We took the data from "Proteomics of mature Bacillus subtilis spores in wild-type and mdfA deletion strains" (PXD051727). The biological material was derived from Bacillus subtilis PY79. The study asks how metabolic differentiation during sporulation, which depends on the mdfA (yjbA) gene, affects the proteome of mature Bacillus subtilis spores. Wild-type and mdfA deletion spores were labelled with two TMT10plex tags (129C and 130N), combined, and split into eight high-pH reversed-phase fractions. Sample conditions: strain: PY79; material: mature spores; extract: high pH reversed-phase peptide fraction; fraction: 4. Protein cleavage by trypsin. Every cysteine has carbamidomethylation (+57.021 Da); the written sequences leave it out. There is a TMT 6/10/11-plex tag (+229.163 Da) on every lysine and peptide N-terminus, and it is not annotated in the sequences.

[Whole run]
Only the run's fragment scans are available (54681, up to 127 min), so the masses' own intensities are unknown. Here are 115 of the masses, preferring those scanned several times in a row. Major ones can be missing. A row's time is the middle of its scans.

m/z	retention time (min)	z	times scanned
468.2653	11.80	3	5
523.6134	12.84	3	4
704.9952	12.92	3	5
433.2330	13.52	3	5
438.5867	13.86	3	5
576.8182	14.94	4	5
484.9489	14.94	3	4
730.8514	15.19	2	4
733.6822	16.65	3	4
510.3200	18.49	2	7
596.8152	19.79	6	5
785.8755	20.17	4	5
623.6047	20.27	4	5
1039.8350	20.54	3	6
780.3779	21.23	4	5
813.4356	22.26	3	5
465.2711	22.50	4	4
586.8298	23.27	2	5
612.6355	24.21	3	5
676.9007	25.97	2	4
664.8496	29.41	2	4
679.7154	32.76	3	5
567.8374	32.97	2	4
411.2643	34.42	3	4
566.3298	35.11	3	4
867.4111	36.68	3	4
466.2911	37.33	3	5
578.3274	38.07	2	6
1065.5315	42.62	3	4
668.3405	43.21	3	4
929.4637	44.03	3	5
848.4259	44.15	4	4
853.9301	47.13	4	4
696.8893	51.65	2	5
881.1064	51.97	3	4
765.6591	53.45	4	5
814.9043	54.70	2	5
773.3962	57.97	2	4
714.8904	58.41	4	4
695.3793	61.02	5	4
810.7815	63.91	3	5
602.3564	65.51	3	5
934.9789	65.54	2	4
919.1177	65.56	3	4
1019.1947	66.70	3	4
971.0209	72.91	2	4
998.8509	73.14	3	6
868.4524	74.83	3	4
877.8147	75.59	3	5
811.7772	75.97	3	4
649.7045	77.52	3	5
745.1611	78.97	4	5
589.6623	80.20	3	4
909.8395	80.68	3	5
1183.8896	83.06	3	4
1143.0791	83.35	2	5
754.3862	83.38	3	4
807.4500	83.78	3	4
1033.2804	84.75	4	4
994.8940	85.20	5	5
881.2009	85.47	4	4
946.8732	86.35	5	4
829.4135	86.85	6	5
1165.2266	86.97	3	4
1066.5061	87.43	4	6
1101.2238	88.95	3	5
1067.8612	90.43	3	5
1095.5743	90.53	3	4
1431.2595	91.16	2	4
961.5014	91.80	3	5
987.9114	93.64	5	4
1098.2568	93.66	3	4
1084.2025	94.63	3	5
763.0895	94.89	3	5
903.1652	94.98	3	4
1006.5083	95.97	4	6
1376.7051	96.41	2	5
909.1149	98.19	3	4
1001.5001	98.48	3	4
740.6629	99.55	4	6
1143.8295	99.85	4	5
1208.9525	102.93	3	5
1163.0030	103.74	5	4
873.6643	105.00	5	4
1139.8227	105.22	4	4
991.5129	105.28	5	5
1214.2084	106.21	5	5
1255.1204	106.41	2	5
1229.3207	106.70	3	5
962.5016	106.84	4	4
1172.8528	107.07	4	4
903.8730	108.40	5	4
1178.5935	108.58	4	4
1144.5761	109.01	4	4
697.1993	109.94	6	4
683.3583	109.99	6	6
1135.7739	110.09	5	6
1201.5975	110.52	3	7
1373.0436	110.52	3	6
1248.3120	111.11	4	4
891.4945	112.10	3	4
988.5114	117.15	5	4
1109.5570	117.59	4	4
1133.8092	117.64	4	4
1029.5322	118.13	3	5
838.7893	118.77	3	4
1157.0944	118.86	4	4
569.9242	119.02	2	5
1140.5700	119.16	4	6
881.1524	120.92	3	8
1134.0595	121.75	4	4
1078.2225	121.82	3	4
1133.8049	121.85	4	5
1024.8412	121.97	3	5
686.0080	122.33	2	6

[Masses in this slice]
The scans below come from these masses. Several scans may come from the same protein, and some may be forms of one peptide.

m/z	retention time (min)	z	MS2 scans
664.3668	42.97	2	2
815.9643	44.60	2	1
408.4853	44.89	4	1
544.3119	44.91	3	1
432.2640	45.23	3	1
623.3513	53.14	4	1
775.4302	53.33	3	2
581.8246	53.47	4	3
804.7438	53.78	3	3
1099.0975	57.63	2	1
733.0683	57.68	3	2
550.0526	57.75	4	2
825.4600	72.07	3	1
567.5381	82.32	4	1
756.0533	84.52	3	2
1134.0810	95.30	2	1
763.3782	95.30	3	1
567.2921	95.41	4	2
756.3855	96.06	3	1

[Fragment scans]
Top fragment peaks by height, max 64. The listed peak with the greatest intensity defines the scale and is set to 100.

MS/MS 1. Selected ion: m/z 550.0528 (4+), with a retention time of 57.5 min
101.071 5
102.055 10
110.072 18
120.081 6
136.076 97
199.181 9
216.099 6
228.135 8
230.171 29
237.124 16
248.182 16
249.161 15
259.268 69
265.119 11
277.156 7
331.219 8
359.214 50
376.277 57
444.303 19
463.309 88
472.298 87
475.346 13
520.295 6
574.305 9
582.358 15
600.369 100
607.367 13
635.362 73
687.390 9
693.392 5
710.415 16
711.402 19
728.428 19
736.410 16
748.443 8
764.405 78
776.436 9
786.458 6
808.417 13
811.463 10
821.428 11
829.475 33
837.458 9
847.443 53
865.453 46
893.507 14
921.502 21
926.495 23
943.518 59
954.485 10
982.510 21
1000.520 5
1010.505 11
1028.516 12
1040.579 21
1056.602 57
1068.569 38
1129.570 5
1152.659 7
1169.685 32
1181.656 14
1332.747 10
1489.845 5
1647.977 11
Top hit: EIYETYIINTQHSK (0.99)
Source protein: Uncharacterized protein YurQ (yurQ, O32158)
Fragment annotation:
mz,ion
600.369,y3
136.076,Imm-Y
463.309,y2
472.298,b2
764.405,b4
635.362,b3
943.518,y6
1056.602,y7
376.277,y1
847.443,b5-H2O
359.214,b1
865.453,b5
829.475,y5
1169.685,y8
230.171,intact tag
926.495,y6-NH3
728.428,y4
711.402,y4-NH3
444.303,a2
110.072,Imm-H
237.124,int(TY-CO)
710.415,y4-H2O
736.410,a4
582.358,y3-H2O
249.161,int(IY-CO)
607.367,a3
1028.516,b6
1010.505,b6-H2O
265.119,int(TY)
1332.747,y9
102.055,Imm-E
811.463,y5-H2O
837.458,a5
228.135,int(IN)
331.219,a1
277.156,int(IY)
1152.659,y8-NH3
216.099,int(NT)
520.295,y7-NH3^2
101.071,Imm-Q
1000.520,a6

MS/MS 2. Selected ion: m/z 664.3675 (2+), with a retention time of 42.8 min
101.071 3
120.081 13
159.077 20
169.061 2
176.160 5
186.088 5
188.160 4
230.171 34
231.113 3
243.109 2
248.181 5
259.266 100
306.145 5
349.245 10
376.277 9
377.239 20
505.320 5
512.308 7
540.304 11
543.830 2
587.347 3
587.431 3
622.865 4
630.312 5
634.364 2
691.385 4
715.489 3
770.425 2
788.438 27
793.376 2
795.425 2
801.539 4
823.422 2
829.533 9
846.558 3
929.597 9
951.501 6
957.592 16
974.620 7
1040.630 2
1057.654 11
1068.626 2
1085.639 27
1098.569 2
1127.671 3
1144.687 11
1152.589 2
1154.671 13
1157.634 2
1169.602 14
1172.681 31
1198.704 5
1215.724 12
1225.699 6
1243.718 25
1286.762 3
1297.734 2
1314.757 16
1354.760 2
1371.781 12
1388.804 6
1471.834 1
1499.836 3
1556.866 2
Top hit: FYPGEEK (0.99)
Source protein: Phosphoglycerate kinase (pgk, P40924)
Fragment annotation:
mz,ion
230.171,intact tag
788.438,y5
377.239,b1
120.081,Imm-F
540.304,b2
349.245,a1
376.277,y1
512.308,a2
951.501,y6
505.320,y2
691.385,y4
823.422,b5
795.425,a5
770.425,y5-H2O
634.364,y3

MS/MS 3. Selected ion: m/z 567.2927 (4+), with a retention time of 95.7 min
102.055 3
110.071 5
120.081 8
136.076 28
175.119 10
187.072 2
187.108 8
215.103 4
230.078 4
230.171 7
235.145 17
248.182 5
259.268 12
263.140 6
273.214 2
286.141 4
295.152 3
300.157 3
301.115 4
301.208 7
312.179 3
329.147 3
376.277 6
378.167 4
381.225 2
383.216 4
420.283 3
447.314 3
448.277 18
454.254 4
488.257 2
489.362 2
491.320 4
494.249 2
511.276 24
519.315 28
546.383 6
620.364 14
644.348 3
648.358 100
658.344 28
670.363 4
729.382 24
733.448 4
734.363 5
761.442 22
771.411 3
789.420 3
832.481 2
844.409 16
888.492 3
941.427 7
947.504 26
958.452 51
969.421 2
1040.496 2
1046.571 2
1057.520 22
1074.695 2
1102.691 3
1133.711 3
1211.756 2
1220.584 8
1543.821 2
Top hit: AFAELADVYVNDAFGAAHR (0.99)
Source protein: Phosphoglycerate kinase (pgk, P40924)
Fragment annotation:
mz,ion
648.358,b4
958.452,y9
519.315,b3
136.076,Imm-Y
658.344,y6
947.504,b7
511.276,y5
729.382,y7
1057.520,y10
761.442,b5
448.277,b2
235.145,int(VY-CO)
844.409,y8
620.364,a4
175.119,y1
187.108,int(DV-CO)
1220.584,y11
120.081,Imm-F
941.427,y9-NH3
230.171,intact tag
301.208,b1
263.140,int(VY)
110.071,Imm-H
383.216,y3
286.141,int(ADV)
230.078,int(ND)
378.167,int(DVY)
301.115,int(NDA)
215.103,int(DV)
491.320,a3
454.254,y4
733.448,a5
312.179,y2
102.055,Imm-E
329.147,int(VND)
420.283,a2
300.157,int(LAD)
295.152,y2-NH3
494.249,y5-NH3
832.481,b6
273.214,a1
1040.496,y10-NH3
1046.571,b8
187.072,int(AD)

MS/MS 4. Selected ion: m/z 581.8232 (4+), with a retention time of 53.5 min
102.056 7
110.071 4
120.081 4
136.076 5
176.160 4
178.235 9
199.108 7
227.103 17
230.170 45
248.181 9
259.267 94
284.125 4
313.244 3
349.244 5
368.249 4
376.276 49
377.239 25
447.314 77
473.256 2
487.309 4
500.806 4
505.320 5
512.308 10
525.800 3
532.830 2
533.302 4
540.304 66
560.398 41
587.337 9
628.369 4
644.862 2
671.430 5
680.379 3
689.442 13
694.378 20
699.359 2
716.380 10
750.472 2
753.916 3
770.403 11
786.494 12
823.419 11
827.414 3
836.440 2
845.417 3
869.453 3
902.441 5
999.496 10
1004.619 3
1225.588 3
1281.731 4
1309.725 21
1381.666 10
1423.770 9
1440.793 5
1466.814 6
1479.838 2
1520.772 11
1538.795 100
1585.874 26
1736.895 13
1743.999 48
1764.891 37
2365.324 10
Relative to scan 2, this peptide measures about 996.54 Da heavier. The peaks in common include scan 2's b1, b2, b5 and y1.
Top hit: FYPGEEKNDPELAK (0.99)
Source protein: Phosphoglycerate kinase (pgk, P40924)
Fragment annotation:
mz,ion
1538.795,b9
447.314,y2
540.304,b2
376.276,y1
230.170,intact tag
560.398,y3
1764.891,b11
377.239,b1
1309.725,b7
694.378,b4
227.103,int(PE)
689.442,y4
1736.895,a11
786.494,y5
823.419,b5
1520.772,b9-H2O
512.308,a2
716.380,int(EKND)
587.337,int(KND)
1423.770,b8
199.108,int(PE-CO)
102.056,Imm-E
349.244,a1
671.430,y4-H2O
136.076,Imm-Y
120.081,Imm-F
1281.731,a7
284.125,int(PGE)
487.309,int(EK)

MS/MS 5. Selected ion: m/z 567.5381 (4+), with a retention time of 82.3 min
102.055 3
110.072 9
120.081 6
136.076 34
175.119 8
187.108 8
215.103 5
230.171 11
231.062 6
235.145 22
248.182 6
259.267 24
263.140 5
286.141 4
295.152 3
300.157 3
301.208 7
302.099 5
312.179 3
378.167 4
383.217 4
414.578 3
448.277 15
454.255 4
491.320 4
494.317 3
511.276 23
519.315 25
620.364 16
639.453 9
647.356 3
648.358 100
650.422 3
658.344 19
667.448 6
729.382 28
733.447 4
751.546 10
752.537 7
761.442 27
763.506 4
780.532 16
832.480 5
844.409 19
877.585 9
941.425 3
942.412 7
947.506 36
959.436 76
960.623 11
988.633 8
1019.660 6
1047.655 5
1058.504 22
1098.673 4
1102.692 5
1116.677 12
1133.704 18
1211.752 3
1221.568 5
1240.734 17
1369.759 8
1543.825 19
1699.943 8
Against scan 3, this peptide measures about 0.98 Da heavier. The peaks in common include scan 3's y1, y2, y3, y4, y5, y6, y7 and y8. Shifted by that mass: that scan's y9 to 959.436, y10 to 1058.504, y11 to 1221.568.
Top hit: AFAELADVYVN[+0.9840]DAFGAAHR (0.99)
Source protein: Phosphoglycerate kinase (pgk, P40924)
Fragment annotation:
mz,ion
648.358,b4
959.436,y9
947.506,b7
136.076,Imm-Y
729.382,y7
761.442,b5
519.315,b3
511.276,y5
1058.504,y10
235.145,int(VY-CO)
658.344,y6
844.409,y8
620.364,a4
448.277,b2
230.171,intact tag
110.072,Imm-H
175.119,y1
187.108,int(DV-CO)
301.208,b1
942.412,y9-NH3
120.081,Imm-F
231.062,int(N[+0.9840]D)
302.099,int(N[+0.9840]DA)
263.140,int(VY)
1221.568,y11
215.103,int(DV)
832.480,b6
383.217,y3
286.141,int(ADV)
733.447,a5
454.255,y4
491.320,a3
378.167,int(DVY)
102.055,Imm-E
300.157,int(LAD)
312.179,y2
941.425,y9-H2O
295.152,y2-NH3

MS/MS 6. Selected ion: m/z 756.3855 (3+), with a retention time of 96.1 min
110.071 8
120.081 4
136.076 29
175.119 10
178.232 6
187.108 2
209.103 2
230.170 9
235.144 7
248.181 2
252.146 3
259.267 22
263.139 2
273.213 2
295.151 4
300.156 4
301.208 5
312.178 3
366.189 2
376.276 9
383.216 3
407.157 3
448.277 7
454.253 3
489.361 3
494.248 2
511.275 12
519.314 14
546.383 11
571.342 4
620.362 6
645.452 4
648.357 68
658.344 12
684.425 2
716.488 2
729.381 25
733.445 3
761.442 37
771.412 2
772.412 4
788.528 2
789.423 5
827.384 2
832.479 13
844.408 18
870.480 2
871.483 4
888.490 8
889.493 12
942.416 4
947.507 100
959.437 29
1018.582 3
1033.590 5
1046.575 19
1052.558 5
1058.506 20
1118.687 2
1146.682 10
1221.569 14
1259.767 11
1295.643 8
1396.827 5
The same neutral mass as scan 5, in a different charge state, but 14 min later. Recurring here: that scan's y4, y5, y6, y7, y8, y9, y10 and y11.
Top hit: AFAELADVYVN[+0.9840]DAFGAAHR (0.99)
Source protein: Phosphoglycerate kinase (pgk, P40924)
Fragment annotation:
mz,ion
947.507,b7
648.357,b4
761.442,b5
136.076,Imm-Y
959.437,y9
729.381,y7
1058.506,y10
1046.575,b8
844.408,y8
519.314,b3
1221.569,y11
832.479,b6
511.275,y5
658.344,y6
175.119,y1
230.170,intact tag
110.071,Imm-H
235.144,int(VY-CO)
448.277,b2
620.362,a4
301.208,b1
300.156,int(LAD)
295.151,y2-NH3
942.416,y9-NH3
120.081,Imm-F
383.216,y3
312.178,y2
1018.582,a8
454.253,y4
733.445,a5
263.139,int(VY)
494.248,y5-NH3
209.103,int(AH)
366.189,y3-NH3
273.213,a1
827.384,y8-NH3

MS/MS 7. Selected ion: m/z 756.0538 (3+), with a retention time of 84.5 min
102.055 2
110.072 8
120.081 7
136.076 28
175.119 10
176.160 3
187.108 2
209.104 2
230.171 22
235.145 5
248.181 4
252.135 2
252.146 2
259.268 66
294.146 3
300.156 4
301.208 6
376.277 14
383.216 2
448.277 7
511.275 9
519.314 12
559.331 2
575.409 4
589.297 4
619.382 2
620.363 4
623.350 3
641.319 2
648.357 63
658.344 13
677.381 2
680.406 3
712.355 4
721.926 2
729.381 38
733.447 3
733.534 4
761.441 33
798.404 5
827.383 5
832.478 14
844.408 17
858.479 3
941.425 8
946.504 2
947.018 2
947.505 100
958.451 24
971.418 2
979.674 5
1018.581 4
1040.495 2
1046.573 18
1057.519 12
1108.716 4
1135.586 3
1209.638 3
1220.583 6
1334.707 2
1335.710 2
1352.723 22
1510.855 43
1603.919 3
Same neutral mass as scan 3, in a different charge state, but 11 min earlier. The peaks in common include that scan's y3, y5, y6, y7, y8, y9, y10 and y11.
Top hit: AFAELADVYVNDAFGAAHR (0.99)
Source protein: Phosphoglycerate kinase (pgk, P40924)
Fragment annotation:
mz,ion
947.505,b7
648.357,b4
729.381,y7
761.441,b5
136.076,Imm-Y
958.451,y9
230.171,intact tag
1046.573,b8
844.408,y8
832.478,b6
658.344,y6
519.314,b3
1057.519,y10
175.119,y1
511.275,y5
941.425,y9-NH3
110.072,Imm-H
448.277,b2
120.081,Imm-F
1220.583,y11
301.208,b1
827.383,y8-NH3
712.355,y7-NH3
620.363,a4
1018.581,a8
300.156,int(LAD)
733.447,a5
1209.638,b9
383.216,y3
102.055,Imm-E
641.319,y6-NH3
1040.495,y10-NH3
209.104,int(AH)

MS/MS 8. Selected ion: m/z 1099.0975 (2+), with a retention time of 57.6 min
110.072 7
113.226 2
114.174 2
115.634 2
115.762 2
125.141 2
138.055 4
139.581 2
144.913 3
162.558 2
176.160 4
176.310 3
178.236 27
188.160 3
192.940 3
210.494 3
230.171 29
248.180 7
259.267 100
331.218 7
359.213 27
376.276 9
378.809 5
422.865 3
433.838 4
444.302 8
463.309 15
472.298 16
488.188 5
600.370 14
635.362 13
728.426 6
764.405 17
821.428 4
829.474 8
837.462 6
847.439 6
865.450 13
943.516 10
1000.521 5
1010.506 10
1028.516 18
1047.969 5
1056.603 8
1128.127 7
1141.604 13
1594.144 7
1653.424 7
The same neutral mass as scan 1, at another charge and at about the same time. Recurring here: that scan's b6, y1, y2, y3, y4, y5, y6 and y7.
Top hit: EIYETYIINTQHSK (0.99)
Source protein: Uncharacterized protein YurQ (yurQ, O32158)
Fragment annotation:
mz,ion
230.171,intact tag
359.213,b1
1028.516,b6
764.405,b4
472.298,b2
463.309,y2
600.370,y3
635.362,b3
1141.604,b7
865.450,b5
943.516,y6
1010.506,b6-H2O
376.276,y1
829.474,y5
444.302,a2
1056.603,y7
331.218,a1
110.072,Imm-H
728.426,y4
847.439,b5-H2O
837.462,a5
1000.521,a6

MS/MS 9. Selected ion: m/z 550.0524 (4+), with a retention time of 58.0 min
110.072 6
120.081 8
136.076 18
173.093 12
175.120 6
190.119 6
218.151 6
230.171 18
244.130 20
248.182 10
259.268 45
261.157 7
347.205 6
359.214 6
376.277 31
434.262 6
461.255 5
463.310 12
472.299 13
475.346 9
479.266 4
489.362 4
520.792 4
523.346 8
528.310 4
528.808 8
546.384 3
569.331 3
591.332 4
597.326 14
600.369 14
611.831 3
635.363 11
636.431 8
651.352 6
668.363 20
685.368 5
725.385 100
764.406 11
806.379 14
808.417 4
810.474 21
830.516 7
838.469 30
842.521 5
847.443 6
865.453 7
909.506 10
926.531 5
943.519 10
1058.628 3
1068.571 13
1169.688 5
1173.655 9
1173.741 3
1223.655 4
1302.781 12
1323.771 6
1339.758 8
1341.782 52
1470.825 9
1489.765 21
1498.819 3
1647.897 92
The same neutral mass as scan 8, at another charge and at about the same time. The peaks in common include scan 8's b2, b3, b4, b5, y1, y2, y3 and y6.
Top hit: EIYETYIINTQHSK (0.99)
Source protein: Uncharacterized protein YurQ (yurQ, O32158)
Fragment annotation:
mz,ion
376.277,y1
230.171,intact tag
136.076,Imm-Y
600.369,y3
472.299,b2
463.310,y2
635.363,b3
764.406,b4
943.519,y6
528.808,y7^2
865.453,b5
847.443,b5-H2O
359.214,b1
110.072,Imm-H
1169.688,y8

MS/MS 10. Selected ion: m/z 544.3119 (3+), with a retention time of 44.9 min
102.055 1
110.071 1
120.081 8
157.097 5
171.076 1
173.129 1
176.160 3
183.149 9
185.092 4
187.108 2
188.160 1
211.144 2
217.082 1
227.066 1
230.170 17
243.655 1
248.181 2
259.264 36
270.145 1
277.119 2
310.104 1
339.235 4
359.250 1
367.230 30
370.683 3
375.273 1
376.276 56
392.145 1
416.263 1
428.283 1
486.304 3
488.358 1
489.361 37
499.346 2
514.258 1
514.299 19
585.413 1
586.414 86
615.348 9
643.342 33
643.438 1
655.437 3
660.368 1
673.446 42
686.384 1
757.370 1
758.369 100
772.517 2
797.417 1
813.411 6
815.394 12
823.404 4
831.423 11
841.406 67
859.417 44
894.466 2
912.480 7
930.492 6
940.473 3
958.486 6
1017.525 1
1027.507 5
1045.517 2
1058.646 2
Top hit: HFEDTVSPIK (0.99)
Source protein: Uncharacterized protein YurQ (yurQ, O32158)
Fragment annotation:
mz,ion
758.369,b4
586.414,y3
841.406,b5-H2O
376.276,y1
859.417,b5
673.446,y4
489.361,y2
643.342,b3
367.230,b1
514.299,b2
230.170,intact tag
831.423,a5
615.348,a3
183.149,int(PI-CO)
120.081,Imm-F
958.486,b6
930.492,a6
157.097,int(SP-CO)
1027.507,b7-H2O
339.235,a1
185.092,int(SP)
940.473,b6-H2O
486.304,a2
655.437,y4-H2O
370.683,b4-H2O^2
1045.517,b7
772.517,y5
187.108,int(VS)
277.119,int(FE)
211.144,int(PI)
428.283,y6-H2O^2
392.145,int(FED)
217.082,int(DT)
514.258,b7-H2O^2
359.250,y1-NH3
110.071,Imm-H
102.055,Imm-E
1017.525,a7

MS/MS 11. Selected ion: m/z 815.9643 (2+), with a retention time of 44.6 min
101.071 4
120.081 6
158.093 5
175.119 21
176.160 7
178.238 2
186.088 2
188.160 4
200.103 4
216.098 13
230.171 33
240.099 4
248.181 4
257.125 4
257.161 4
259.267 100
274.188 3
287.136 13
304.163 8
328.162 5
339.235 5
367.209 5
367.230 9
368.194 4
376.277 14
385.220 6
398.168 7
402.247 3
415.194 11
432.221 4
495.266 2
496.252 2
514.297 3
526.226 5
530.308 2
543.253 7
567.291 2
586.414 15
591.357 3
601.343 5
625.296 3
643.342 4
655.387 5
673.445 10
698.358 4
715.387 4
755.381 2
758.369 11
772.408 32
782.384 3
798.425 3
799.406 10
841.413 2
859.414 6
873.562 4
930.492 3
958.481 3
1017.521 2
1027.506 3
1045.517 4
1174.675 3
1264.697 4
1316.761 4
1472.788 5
The same neutral mass as scan 10, in a different charge state and at about the same time. Shared peaks include scan 10's b3, b4, b5, b6, b7, y1, y3 and y4.
Top hit: HFEDTVSPIK (0.99)
Source protein: Uncharacterized protein YurQ (yurQ, O32158)
Fragment annotation:
mz,ion
230.171,intact tag
586.414,y3
376.277,y1
758.369,b4
673.445,y4
367.230,b1
859.414,b5
120.081,Imm-F
339.235,a1
1264.697,y9
643.342,b3
873.562,y6
1045.517,b7
958.481,b6
1027.506,b7-H2O
930.492,a6
514.297,b2
841.413,b5-H2O
1017.521,a7

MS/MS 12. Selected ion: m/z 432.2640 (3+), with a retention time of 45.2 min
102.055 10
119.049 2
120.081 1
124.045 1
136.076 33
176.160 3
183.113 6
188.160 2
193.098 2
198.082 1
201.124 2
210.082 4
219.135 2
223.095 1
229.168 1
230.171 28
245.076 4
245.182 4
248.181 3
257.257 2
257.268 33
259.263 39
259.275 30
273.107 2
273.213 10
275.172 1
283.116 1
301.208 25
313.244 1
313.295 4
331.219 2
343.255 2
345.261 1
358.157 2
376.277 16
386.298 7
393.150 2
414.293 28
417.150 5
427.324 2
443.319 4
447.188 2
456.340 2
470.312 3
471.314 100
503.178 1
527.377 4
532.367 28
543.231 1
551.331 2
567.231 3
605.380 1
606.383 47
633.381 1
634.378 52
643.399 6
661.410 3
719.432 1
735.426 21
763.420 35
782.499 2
Top hit: ALGYEVGK (0.98)
Source protein: Phosphoglycerate kinase (pgk, P40924)
Fragment annotation:
mz,ion
471.314,b3
634.378,b4
606.383,a4
763.420,b5
136.076,Imm-Y
532.367,y3
414.293,b2
230.171,intact tag
301.208,b1
735.426,a5
376.277,y1
102.055,Imm-E
273.213,a1
386.298,a2
643.399,y4-H2O
443.319,a3
661.410,y4

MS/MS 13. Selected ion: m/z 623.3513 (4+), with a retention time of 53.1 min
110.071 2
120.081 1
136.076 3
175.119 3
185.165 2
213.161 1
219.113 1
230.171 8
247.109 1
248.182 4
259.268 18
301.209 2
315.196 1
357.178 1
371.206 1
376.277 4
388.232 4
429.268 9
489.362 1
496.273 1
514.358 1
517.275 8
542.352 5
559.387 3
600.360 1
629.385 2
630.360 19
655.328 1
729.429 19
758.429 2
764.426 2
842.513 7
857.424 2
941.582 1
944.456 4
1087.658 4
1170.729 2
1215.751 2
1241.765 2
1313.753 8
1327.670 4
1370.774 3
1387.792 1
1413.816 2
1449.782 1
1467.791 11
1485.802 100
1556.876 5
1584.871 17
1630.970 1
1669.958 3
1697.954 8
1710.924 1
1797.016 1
Top hit: AQISEM[+15.9949]KDGDVLVLENVR (0.90)
Source protein: Phosphoglycerate kinase (pgk, P40924)
Fragment annotation:
mz,ion
1485.802,b10-CH4SO
729.429,y6
630.360,y5
1584.871,b11-CH4SO
429.268,b2
1313.753,b8-CH4SO
1697.954,b12-CH4SO
230.171,intact tag
517.275,y4
842.513,y7
542.352,b3
388.232,y3
1370.774,b9-CH4SO
175.119,y1
301.209,b1
629.385,b4
758.429,b5
941.582,y8
371.206,y3-NH3
514.358,a3
1797.016,b13-CH4SO
357.178,int(LEN)

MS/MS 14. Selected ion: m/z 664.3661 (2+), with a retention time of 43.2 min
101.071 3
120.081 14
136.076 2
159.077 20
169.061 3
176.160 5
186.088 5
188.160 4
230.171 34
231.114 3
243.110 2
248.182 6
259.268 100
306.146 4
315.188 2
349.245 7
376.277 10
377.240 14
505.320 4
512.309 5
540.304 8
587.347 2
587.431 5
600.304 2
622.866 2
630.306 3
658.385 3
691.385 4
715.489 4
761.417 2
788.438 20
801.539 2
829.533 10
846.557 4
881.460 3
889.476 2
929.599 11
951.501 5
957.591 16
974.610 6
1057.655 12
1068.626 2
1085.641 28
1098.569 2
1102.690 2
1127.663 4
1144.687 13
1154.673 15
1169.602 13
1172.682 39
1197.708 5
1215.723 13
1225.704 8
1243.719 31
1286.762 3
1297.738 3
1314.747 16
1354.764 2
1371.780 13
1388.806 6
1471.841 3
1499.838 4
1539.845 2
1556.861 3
Same precursor as scan 2 and at about the same time. The peaks in common include scan 2's b1, b2, y1, y2, y4, y5 and y6.
Top hit: FYPGEEK (0.99)
Source protein: Phosphoglycerate kinase (pgk, P40924)
Fragment annotation:
mz,ion
230.171,intact tag
788.438,y5
377.240,b1
120.081,Imm-F
376.277,y1
540.304,b2
349.245,a1
512.309,a2
951.501,y6
505.320,y2
691.385,y4
136.076,Imm-Y

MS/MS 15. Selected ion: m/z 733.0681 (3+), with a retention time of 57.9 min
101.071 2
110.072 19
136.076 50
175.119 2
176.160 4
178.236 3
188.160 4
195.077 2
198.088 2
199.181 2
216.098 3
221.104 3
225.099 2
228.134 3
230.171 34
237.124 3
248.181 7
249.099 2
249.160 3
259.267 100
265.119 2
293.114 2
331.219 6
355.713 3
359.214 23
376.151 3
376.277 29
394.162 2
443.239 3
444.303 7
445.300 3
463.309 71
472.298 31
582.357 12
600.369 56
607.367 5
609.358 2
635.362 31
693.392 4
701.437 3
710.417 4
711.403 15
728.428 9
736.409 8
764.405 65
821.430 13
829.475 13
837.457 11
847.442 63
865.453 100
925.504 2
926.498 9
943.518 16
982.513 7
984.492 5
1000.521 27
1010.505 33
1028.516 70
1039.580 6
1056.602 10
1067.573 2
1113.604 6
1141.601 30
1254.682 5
The same neutral mass as scan 1, at another charge and at about the same time. Recurring here: that scan's b6, y1, y2, y3, y4, y5, y6 and y7.
Top hit: EIYETYIINTQHSK (0.99)
Source protein: Uncharacterized protein YurQ (yurQ, O32158)
Fragment annotation:
mz,ion
865.453,b5
463.309,y2
1028.516,b6
764.405,b4
847.442,b5-H2O
600.369,y3
136.076,Imm-Y
230.171,intact tag
1010.505,b6-H2O
472.298,b2
635.362,b3
1141.601,b7
376.277,y1
1000.521,a6
359.214,b1
110.072,Imm-H
943.518,y6
711.403,y4-NH3
829.475,y5
582.357,y3-H2O
837.457,a5
1056.602,y7
728.428,y4
926.498,y6-NH3
736.409,a4
444.303,a2
331.219,a1
1113.604,a7
1039.580,y7-NH3
607.367,a3
1254.682,b8
710.417,y4-H2O
355.713,y4-H2O^2
376.151,int(YET-H2O)
216.098,int(NT)
228.134,int(IN)
237.124,int(TY-CO)
445.300,y2-H2O
225.099,int(HS)
265.119,int(TY)
925.504,y6-H2O
394.162,int(YET)
101.071,Imm-Q
198.088,int(NT-H2O)
293.114,int(YE)

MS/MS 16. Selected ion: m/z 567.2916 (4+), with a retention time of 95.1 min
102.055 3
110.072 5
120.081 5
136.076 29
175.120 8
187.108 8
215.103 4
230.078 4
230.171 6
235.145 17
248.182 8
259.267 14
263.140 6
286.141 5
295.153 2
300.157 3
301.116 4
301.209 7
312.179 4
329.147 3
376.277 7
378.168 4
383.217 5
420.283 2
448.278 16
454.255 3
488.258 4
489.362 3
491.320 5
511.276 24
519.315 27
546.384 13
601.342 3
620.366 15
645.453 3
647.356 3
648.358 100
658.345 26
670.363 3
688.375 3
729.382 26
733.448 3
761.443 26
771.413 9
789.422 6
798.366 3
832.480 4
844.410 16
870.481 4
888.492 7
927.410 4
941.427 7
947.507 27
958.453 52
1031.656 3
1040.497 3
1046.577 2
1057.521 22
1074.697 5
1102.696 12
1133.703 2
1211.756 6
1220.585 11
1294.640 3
The same neutral mass as scan 7, at another charge, but 11 min later. Shared peaks include scan 7's y3, y5, y6, y7, y8, y9, y10 and y11.
Top hit: AFAELADVYVNDAFGAAHR (0.99)
Source protein: Phosphoglycerate kinase (pgk, P40924)
Fragment annotation:
mz,ion
648.358,b4
958.453,y9
136.076,Imm-Y
519.315,b3
947.507,b7
729.382,y7
761.443,b5
658.345,y6
511.276,y5
1057.521,y10
235.145,int(VY-CO)
448.278,b2
844.410,y8
620.366,a4
1220.585,y11
175.120,y1
187.108,int(DV-CO)
301.209,b1
941.427,y9-NH3
230.171,intact tag
263.140,int(VY)
110.072,Imm-H
120.081,Imm-F
383.217,y3
286.141,int(ADV)
491.320,a3
378.168,int(DVY)
230.078,int(ND)
301.116,int(NDA)
832.480,b6
312.179,y2
215.103,int(DV)
1040.497,y10-NH3
454.255,y4
733.448,a5
300.157,int(LAD)
329.147,int(VND)
102.055,Imm-E
295.153,y2-NH3
1046.577,b8
420.283,a2

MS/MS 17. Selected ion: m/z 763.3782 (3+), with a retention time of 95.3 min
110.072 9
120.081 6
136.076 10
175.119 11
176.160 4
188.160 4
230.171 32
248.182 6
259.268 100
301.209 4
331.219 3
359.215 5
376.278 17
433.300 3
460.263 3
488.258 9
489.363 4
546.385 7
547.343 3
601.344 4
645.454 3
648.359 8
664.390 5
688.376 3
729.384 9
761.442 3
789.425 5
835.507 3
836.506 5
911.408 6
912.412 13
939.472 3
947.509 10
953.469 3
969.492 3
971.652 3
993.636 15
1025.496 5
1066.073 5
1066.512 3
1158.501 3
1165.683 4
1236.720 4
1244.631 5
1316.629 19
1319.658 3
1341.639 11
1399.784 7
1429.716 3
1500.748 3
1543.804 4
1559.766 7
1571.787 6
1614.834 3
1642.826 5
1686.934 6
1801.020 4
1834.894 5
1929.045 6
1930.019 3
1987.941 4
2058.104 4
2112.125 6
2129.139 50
Top hit: AFAELADVYVNDAFGAAHR with a sodium ion in place of a proton (+21.982 Da) (unlocalised) (0.40)
Source protein: Phosphoglycerate kinase (pgk, P40924), if the peptide is right
Fragment annotation:
mz,ion
230.171,intact tag
175.119,y1
136.076,Imm-Y
729.384,y7
110.072,Imm-H
648.359,b4
1559.766,b12
120.081,Imm-F
1834.894,b15
301.209,b1
1987.941,y18
1319.658,y12
969.492,b7
761.442,b5

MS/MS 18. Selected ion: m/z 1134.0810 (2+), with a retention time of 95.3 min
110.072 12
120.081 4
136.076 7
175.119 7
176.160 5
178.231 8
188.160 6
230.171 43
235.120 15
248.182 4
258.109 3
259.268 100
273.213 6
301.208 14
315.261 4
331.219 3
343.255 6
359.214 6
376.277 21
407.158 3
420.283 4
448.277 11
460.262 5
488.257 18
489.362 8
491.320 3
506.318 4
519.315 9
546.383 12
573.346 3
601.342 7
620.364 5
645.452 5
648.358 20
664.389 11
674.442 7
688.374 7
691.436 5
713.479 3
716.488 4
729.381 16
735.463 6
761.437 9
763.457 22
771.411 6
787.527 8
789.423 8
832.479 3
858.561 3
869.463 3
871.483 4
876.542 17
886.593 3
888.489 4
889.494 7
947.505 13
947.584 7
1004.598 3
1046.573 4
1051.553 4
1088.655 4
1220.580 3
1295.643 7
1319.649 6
Top hit: AFAELADVYVNDAFGAAHR via the M+1 peak (0.99)
Source protein: Phosphoglycerate kinase (pgk, P40924)
Fragment annotation:
mz,ion
230.171,intact tag
648.358,b4
729.381,y7
301.208,b1
947.505,b7
110.072,Imm-H
448.277,b2
761.437,b5
519.315,b3
136.076,Imm-Y
175.119,y1
273.213,a1
1319.649,y12
620.364,a4
120.081,Imm-F
420.283,a2
1046.573,b8
1220.580,y11
491.320,a3
832.479,b6

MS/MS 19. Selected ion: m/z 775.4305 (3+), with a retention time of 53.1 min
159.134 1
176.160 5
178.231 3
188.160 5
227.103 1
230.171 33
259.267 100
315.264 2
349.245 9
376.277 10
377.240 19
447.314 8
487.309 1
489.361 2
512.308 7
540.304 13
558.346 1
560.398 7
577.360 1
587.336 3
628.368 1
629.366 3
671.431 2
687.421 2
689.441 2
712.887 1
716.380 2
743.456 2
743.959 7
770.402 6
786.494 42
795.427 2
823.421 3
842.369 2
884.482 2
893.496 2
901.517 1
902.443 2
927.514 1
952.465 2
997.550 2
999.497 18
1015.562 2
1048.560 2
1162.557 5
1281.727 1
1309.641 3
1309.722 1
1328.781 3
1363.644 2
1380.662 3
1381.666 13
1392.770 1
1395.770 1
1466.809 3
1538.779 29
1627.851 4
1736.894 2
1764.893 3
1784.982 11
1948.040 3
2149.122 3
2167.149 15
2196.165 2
Same neutral mass as scan 4, in a different charge state and at about the same time. Shared peaks include scan 4's b5, b7, b11, y1, y2, y3, y4 and y5.
Top hit: FYPGEEKNDPELAK (0.99)
Source protein: Phosphoglycerate kinase (pgk, P40924)
Fragment annotation:
mz,ion
786.494,y5
230.171,intact tag
377.240,b1
540.304,b2
1784.982,y12
376.277,y1
349.245,a1
447.314,y2
512.308,a2
560.398,y3
1948.040,y13
1764.893,b11
823.421,b5
587.336,int(KND)
952.465,b6
689.441,y4
1736.894,a11
997.550,y7-H2O
671.431,y4-H2O
795.427,a5
716.380,int(EKND)
1015.562,y7
1281.727,a7
901.517,y6
1309.722,b7

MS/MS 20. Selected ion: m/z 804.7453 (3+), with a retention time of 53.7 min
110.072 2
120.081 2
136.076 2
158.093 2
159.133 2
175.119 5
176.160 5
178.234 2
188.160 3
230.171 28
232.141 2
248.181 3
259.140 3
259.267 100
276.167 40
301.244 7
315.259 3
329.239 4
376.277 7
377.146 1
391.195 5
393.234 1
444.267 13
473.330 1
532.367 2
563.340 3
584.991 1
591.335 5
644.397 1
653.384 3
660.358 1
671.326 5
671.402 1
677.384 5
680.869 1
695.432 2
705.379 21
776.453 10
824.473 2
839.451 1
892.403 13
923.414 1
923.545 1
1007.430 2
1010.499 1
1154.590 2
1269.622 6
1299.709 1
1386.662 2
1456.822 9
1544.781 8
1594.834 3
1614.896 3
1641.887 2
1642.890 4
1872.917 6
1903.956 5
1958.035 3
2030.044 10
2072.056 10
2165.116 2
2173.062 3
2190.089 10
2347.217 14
Top hit: VDFNVPM[+15.9949]KDGEVTDDTR (0.99)
Source protein: Phosphoglycerate kinase (pgk, P40924)
Fragment annotation:
mz,ion
276.167,y2
230.171,intact tag
705.379,b4
444.267,b2
892.403,y8
1456.822,b9-CH4SO
1544.781,y12-CH4SO
301.244,a1
391.195,y3
175.119,y1
677.384,a4
591.335,b3
1642.890,b11-CH4SO
329.239,b1
259.140,y2-NH3
563.340,a3
1958.035,b14-CH4SO
158.093,y1-NH3
120.081,Imm-F
1007.430,y9
377.146,int(DFN)

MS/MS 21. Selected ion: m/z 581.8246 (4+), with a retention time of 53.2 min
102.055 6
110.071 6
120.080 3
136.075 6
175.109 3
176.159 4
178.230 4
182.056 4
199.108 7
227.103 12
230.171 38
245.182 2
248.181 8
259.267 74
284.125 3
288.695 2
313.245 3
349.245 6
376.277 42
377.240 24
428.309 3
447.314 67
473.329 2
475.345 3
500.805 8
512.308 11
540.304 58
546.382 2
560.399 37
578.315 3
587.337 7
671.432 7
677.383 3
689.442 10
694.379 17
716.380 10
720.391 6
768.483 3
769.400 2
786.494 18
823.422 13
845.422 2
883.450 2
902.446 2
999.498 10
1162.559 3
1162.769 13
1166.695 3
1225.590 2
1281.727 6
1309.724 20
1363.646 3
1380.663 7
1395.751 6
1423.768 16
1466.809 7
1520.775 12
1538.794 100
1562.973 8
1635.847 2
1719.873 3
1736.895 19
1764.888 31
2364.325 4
Same neutral mass as scan 19, at another charge and at about the same time. The peaks in common include that scan's b5, b7, b11, y1, y2, y3, y4 and y5.
Top hit: FYPGEEKNDPELAK (0.99)
Source protein: Phosphoglycerate kinase (pgk, P40924)
Fragment annotation:
mz,ion
1538.794,b9
447.314,y2
540.304,b2
376.277,y1
230.171,intact tag
560.399,y3
1764.888,b11
377.240,b1
1309.724,b7
1736.895,a11
786.494,y5
694.379,b4
1423.768,b8
823.422,b5
227.103,int(PE)
1520.775,b9-H2O
512.308,a2
689.442,y4
716.380,int(EKND)
199.108,int(PE-CO)
587.337,int(KND)
671.432,y4-H2O
136.075,Imm-Y
1281.727,a7
102.055,Imm-E
349.245,a1
768.483,y5-H2O
120.080,Imm-F
284.125,int(PGE)
1635.847,b10

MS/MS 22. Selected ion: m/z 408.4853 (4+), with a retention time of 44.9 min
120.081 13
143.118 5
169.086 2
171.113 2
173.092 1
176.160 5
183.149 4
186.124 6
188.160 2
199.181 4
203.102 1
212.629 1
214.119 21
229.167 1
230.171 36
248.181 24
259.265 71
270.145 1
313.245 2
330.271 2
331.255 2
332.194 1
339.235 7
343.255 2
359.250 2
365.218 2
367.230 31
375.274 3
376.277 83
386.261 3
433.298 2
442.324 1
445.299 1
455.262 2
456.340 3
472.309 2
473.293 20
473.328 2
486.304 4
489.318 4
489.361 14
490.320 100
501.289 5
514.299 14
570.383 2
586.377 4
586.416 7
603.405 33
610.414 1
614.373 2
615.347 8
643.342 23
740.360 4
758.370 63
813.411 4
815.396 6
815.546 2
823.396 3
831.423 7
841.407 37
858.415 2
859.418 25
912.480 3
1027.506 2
Same neutral mass as scan 10, in a different charge state and at about the same time. Recurring here: that scan's b1, b2, b3, b4, b5, y1, y2 and y3.
Top hit: HFEDTVSPIK (0.99)
Source protein: Uncharacterized protein YurQ (yurQ, O32158)
Fragment annotation:
mz,ion
376.277,y1
758.370,b4
841.407,b5-H2O
230.171,intact tag
367.230,b1
859.418,b5
643.342,b3
489.361,y2
514.299,b2
120.081,Imm-F
615.347,a3
339.235,a1
586.416,y3
831.423,a5
740.360,b4-H2O
486.304,a2
359.250,y1-NH3
1027.506,b7-H2O

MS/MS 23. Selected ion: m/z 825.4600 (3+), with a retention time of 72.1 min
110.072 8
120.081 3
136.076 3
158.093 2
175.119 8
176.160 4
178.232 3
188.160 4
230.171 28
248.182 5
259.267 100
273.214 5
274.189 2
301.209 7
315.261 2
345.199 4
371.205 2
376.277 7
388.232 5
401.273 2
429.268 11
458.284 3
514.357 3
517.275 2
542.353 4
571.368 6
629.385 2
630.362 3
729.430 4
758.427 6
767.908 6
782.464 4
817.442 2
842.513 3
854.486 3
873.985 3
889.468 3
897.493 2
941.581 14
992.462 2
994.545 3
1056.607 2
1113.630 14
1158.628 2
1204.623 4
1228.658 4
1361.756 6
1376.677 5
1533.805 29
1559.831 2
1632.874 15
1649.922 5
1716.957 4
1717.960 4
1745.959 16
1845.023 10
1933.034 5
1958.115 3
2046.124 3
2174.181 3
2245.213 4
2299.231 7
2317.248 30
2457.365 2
Relative to scan 13, this peptide measures about 16.02 Da lighter. Recurring here: that scan's b5, y1, y3, y4, y5, y6, y7 and y8.
Top hit: AQISEMKDGDVLVLENVR (0.99)
Source protein: Phosphoglycerate kinase (pgk, P40924)
Fragment annotation:
mz,ion
1533.805,b10
230.171,intact tag
1745.959,b12
1632.874,b11
1113.630,y10
941.581,y8
429.268,b2
1845.023,b13
175.119,y1
301.209,b1
1361.756,b8
758.427,b5
1933.034,y15
388.232,y3
273.214,a1
1717.960,a12
542.353,b3
1228.658,y11
729.430,y6
1716.957,y13
2174.181,y17
842.513,y7
889.468,b6
514.357,a3
2046.124,y16
630.362,y5
1958.115,b14
629.385,b4
401.273,a2
517.275,y4
371.205,y3-NH3
158.093,y1-NH3
274.189,y2
1056.607,y9

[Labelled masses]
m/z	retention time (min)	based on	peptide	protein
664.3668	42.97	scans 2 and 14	FYPGEEK	pgk
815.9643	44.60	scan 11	HFEDTVSPIK	yurQ
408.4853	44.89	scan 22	HFEDTVSPIK	yurQ
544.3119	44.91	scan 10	HFEDTVSPIK	yurQ
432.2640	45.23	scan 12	ALGYEVGK	pgk
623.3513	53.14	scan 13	AQISEM[+15.9949]KDGDVLVLENVR	pgk
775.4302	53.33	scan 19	FYPGEEKNDPELAK	pgk
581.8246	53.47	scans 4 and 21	FYPGEEKNDPELAK	pgk
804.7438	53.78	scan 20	VDFNVPM[+15.9949]KDGEVTDDTR	pgk
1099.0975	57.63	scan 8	EIYETYIINTQHSK	yurQ
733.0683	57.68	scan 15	EIYETYIINTQHSK	yurQ
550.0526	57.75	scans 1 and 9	EIYETYIINTQHSK	yurQ
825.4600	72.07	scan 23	AQISEMKDGDVLVLENVR	pgk
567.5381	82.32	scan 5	AFAELADVYVN[+0.9840]DAFGAAHR	pgk
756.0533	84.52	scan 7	AFAELADVYVNDAFGAAHR	pgk
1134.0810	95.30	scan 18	AFAELADVYVNDAFGAAHR via the M+1 peak	pgk
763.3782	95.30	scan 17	AFAELADVYVNDAFGAAHR with a sodium ion in place of a proton (+21.982 Da); the site is not settled (only a guess)	pgk, if the peptide is right
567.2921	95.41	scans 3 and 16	AFAELADVYVNDAFGAAHR	pgk
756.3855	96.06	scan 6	AFAELADVYVN[+0.9840]DAFGAAHR	pgk

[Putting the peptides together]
- Scans 1, 8, 9, 10, 11, 15 and 22: 2 peptides of Uncharacterized protein YurQ (yurQ, O32158). These scans cover residues 72-81 and 102-115 of its 124 residues.
- Scans 2, 3, 4, 5, 6, 7, 12, 13, 14, 16, 18, 19, 20, 21 and 23: 6 peptides of Phosphoglycerate kinase (pgk, P40924). These scans cover residues 20-36, 101-151 and 228-235 of its 394 residues. Scan 17 may belong here too.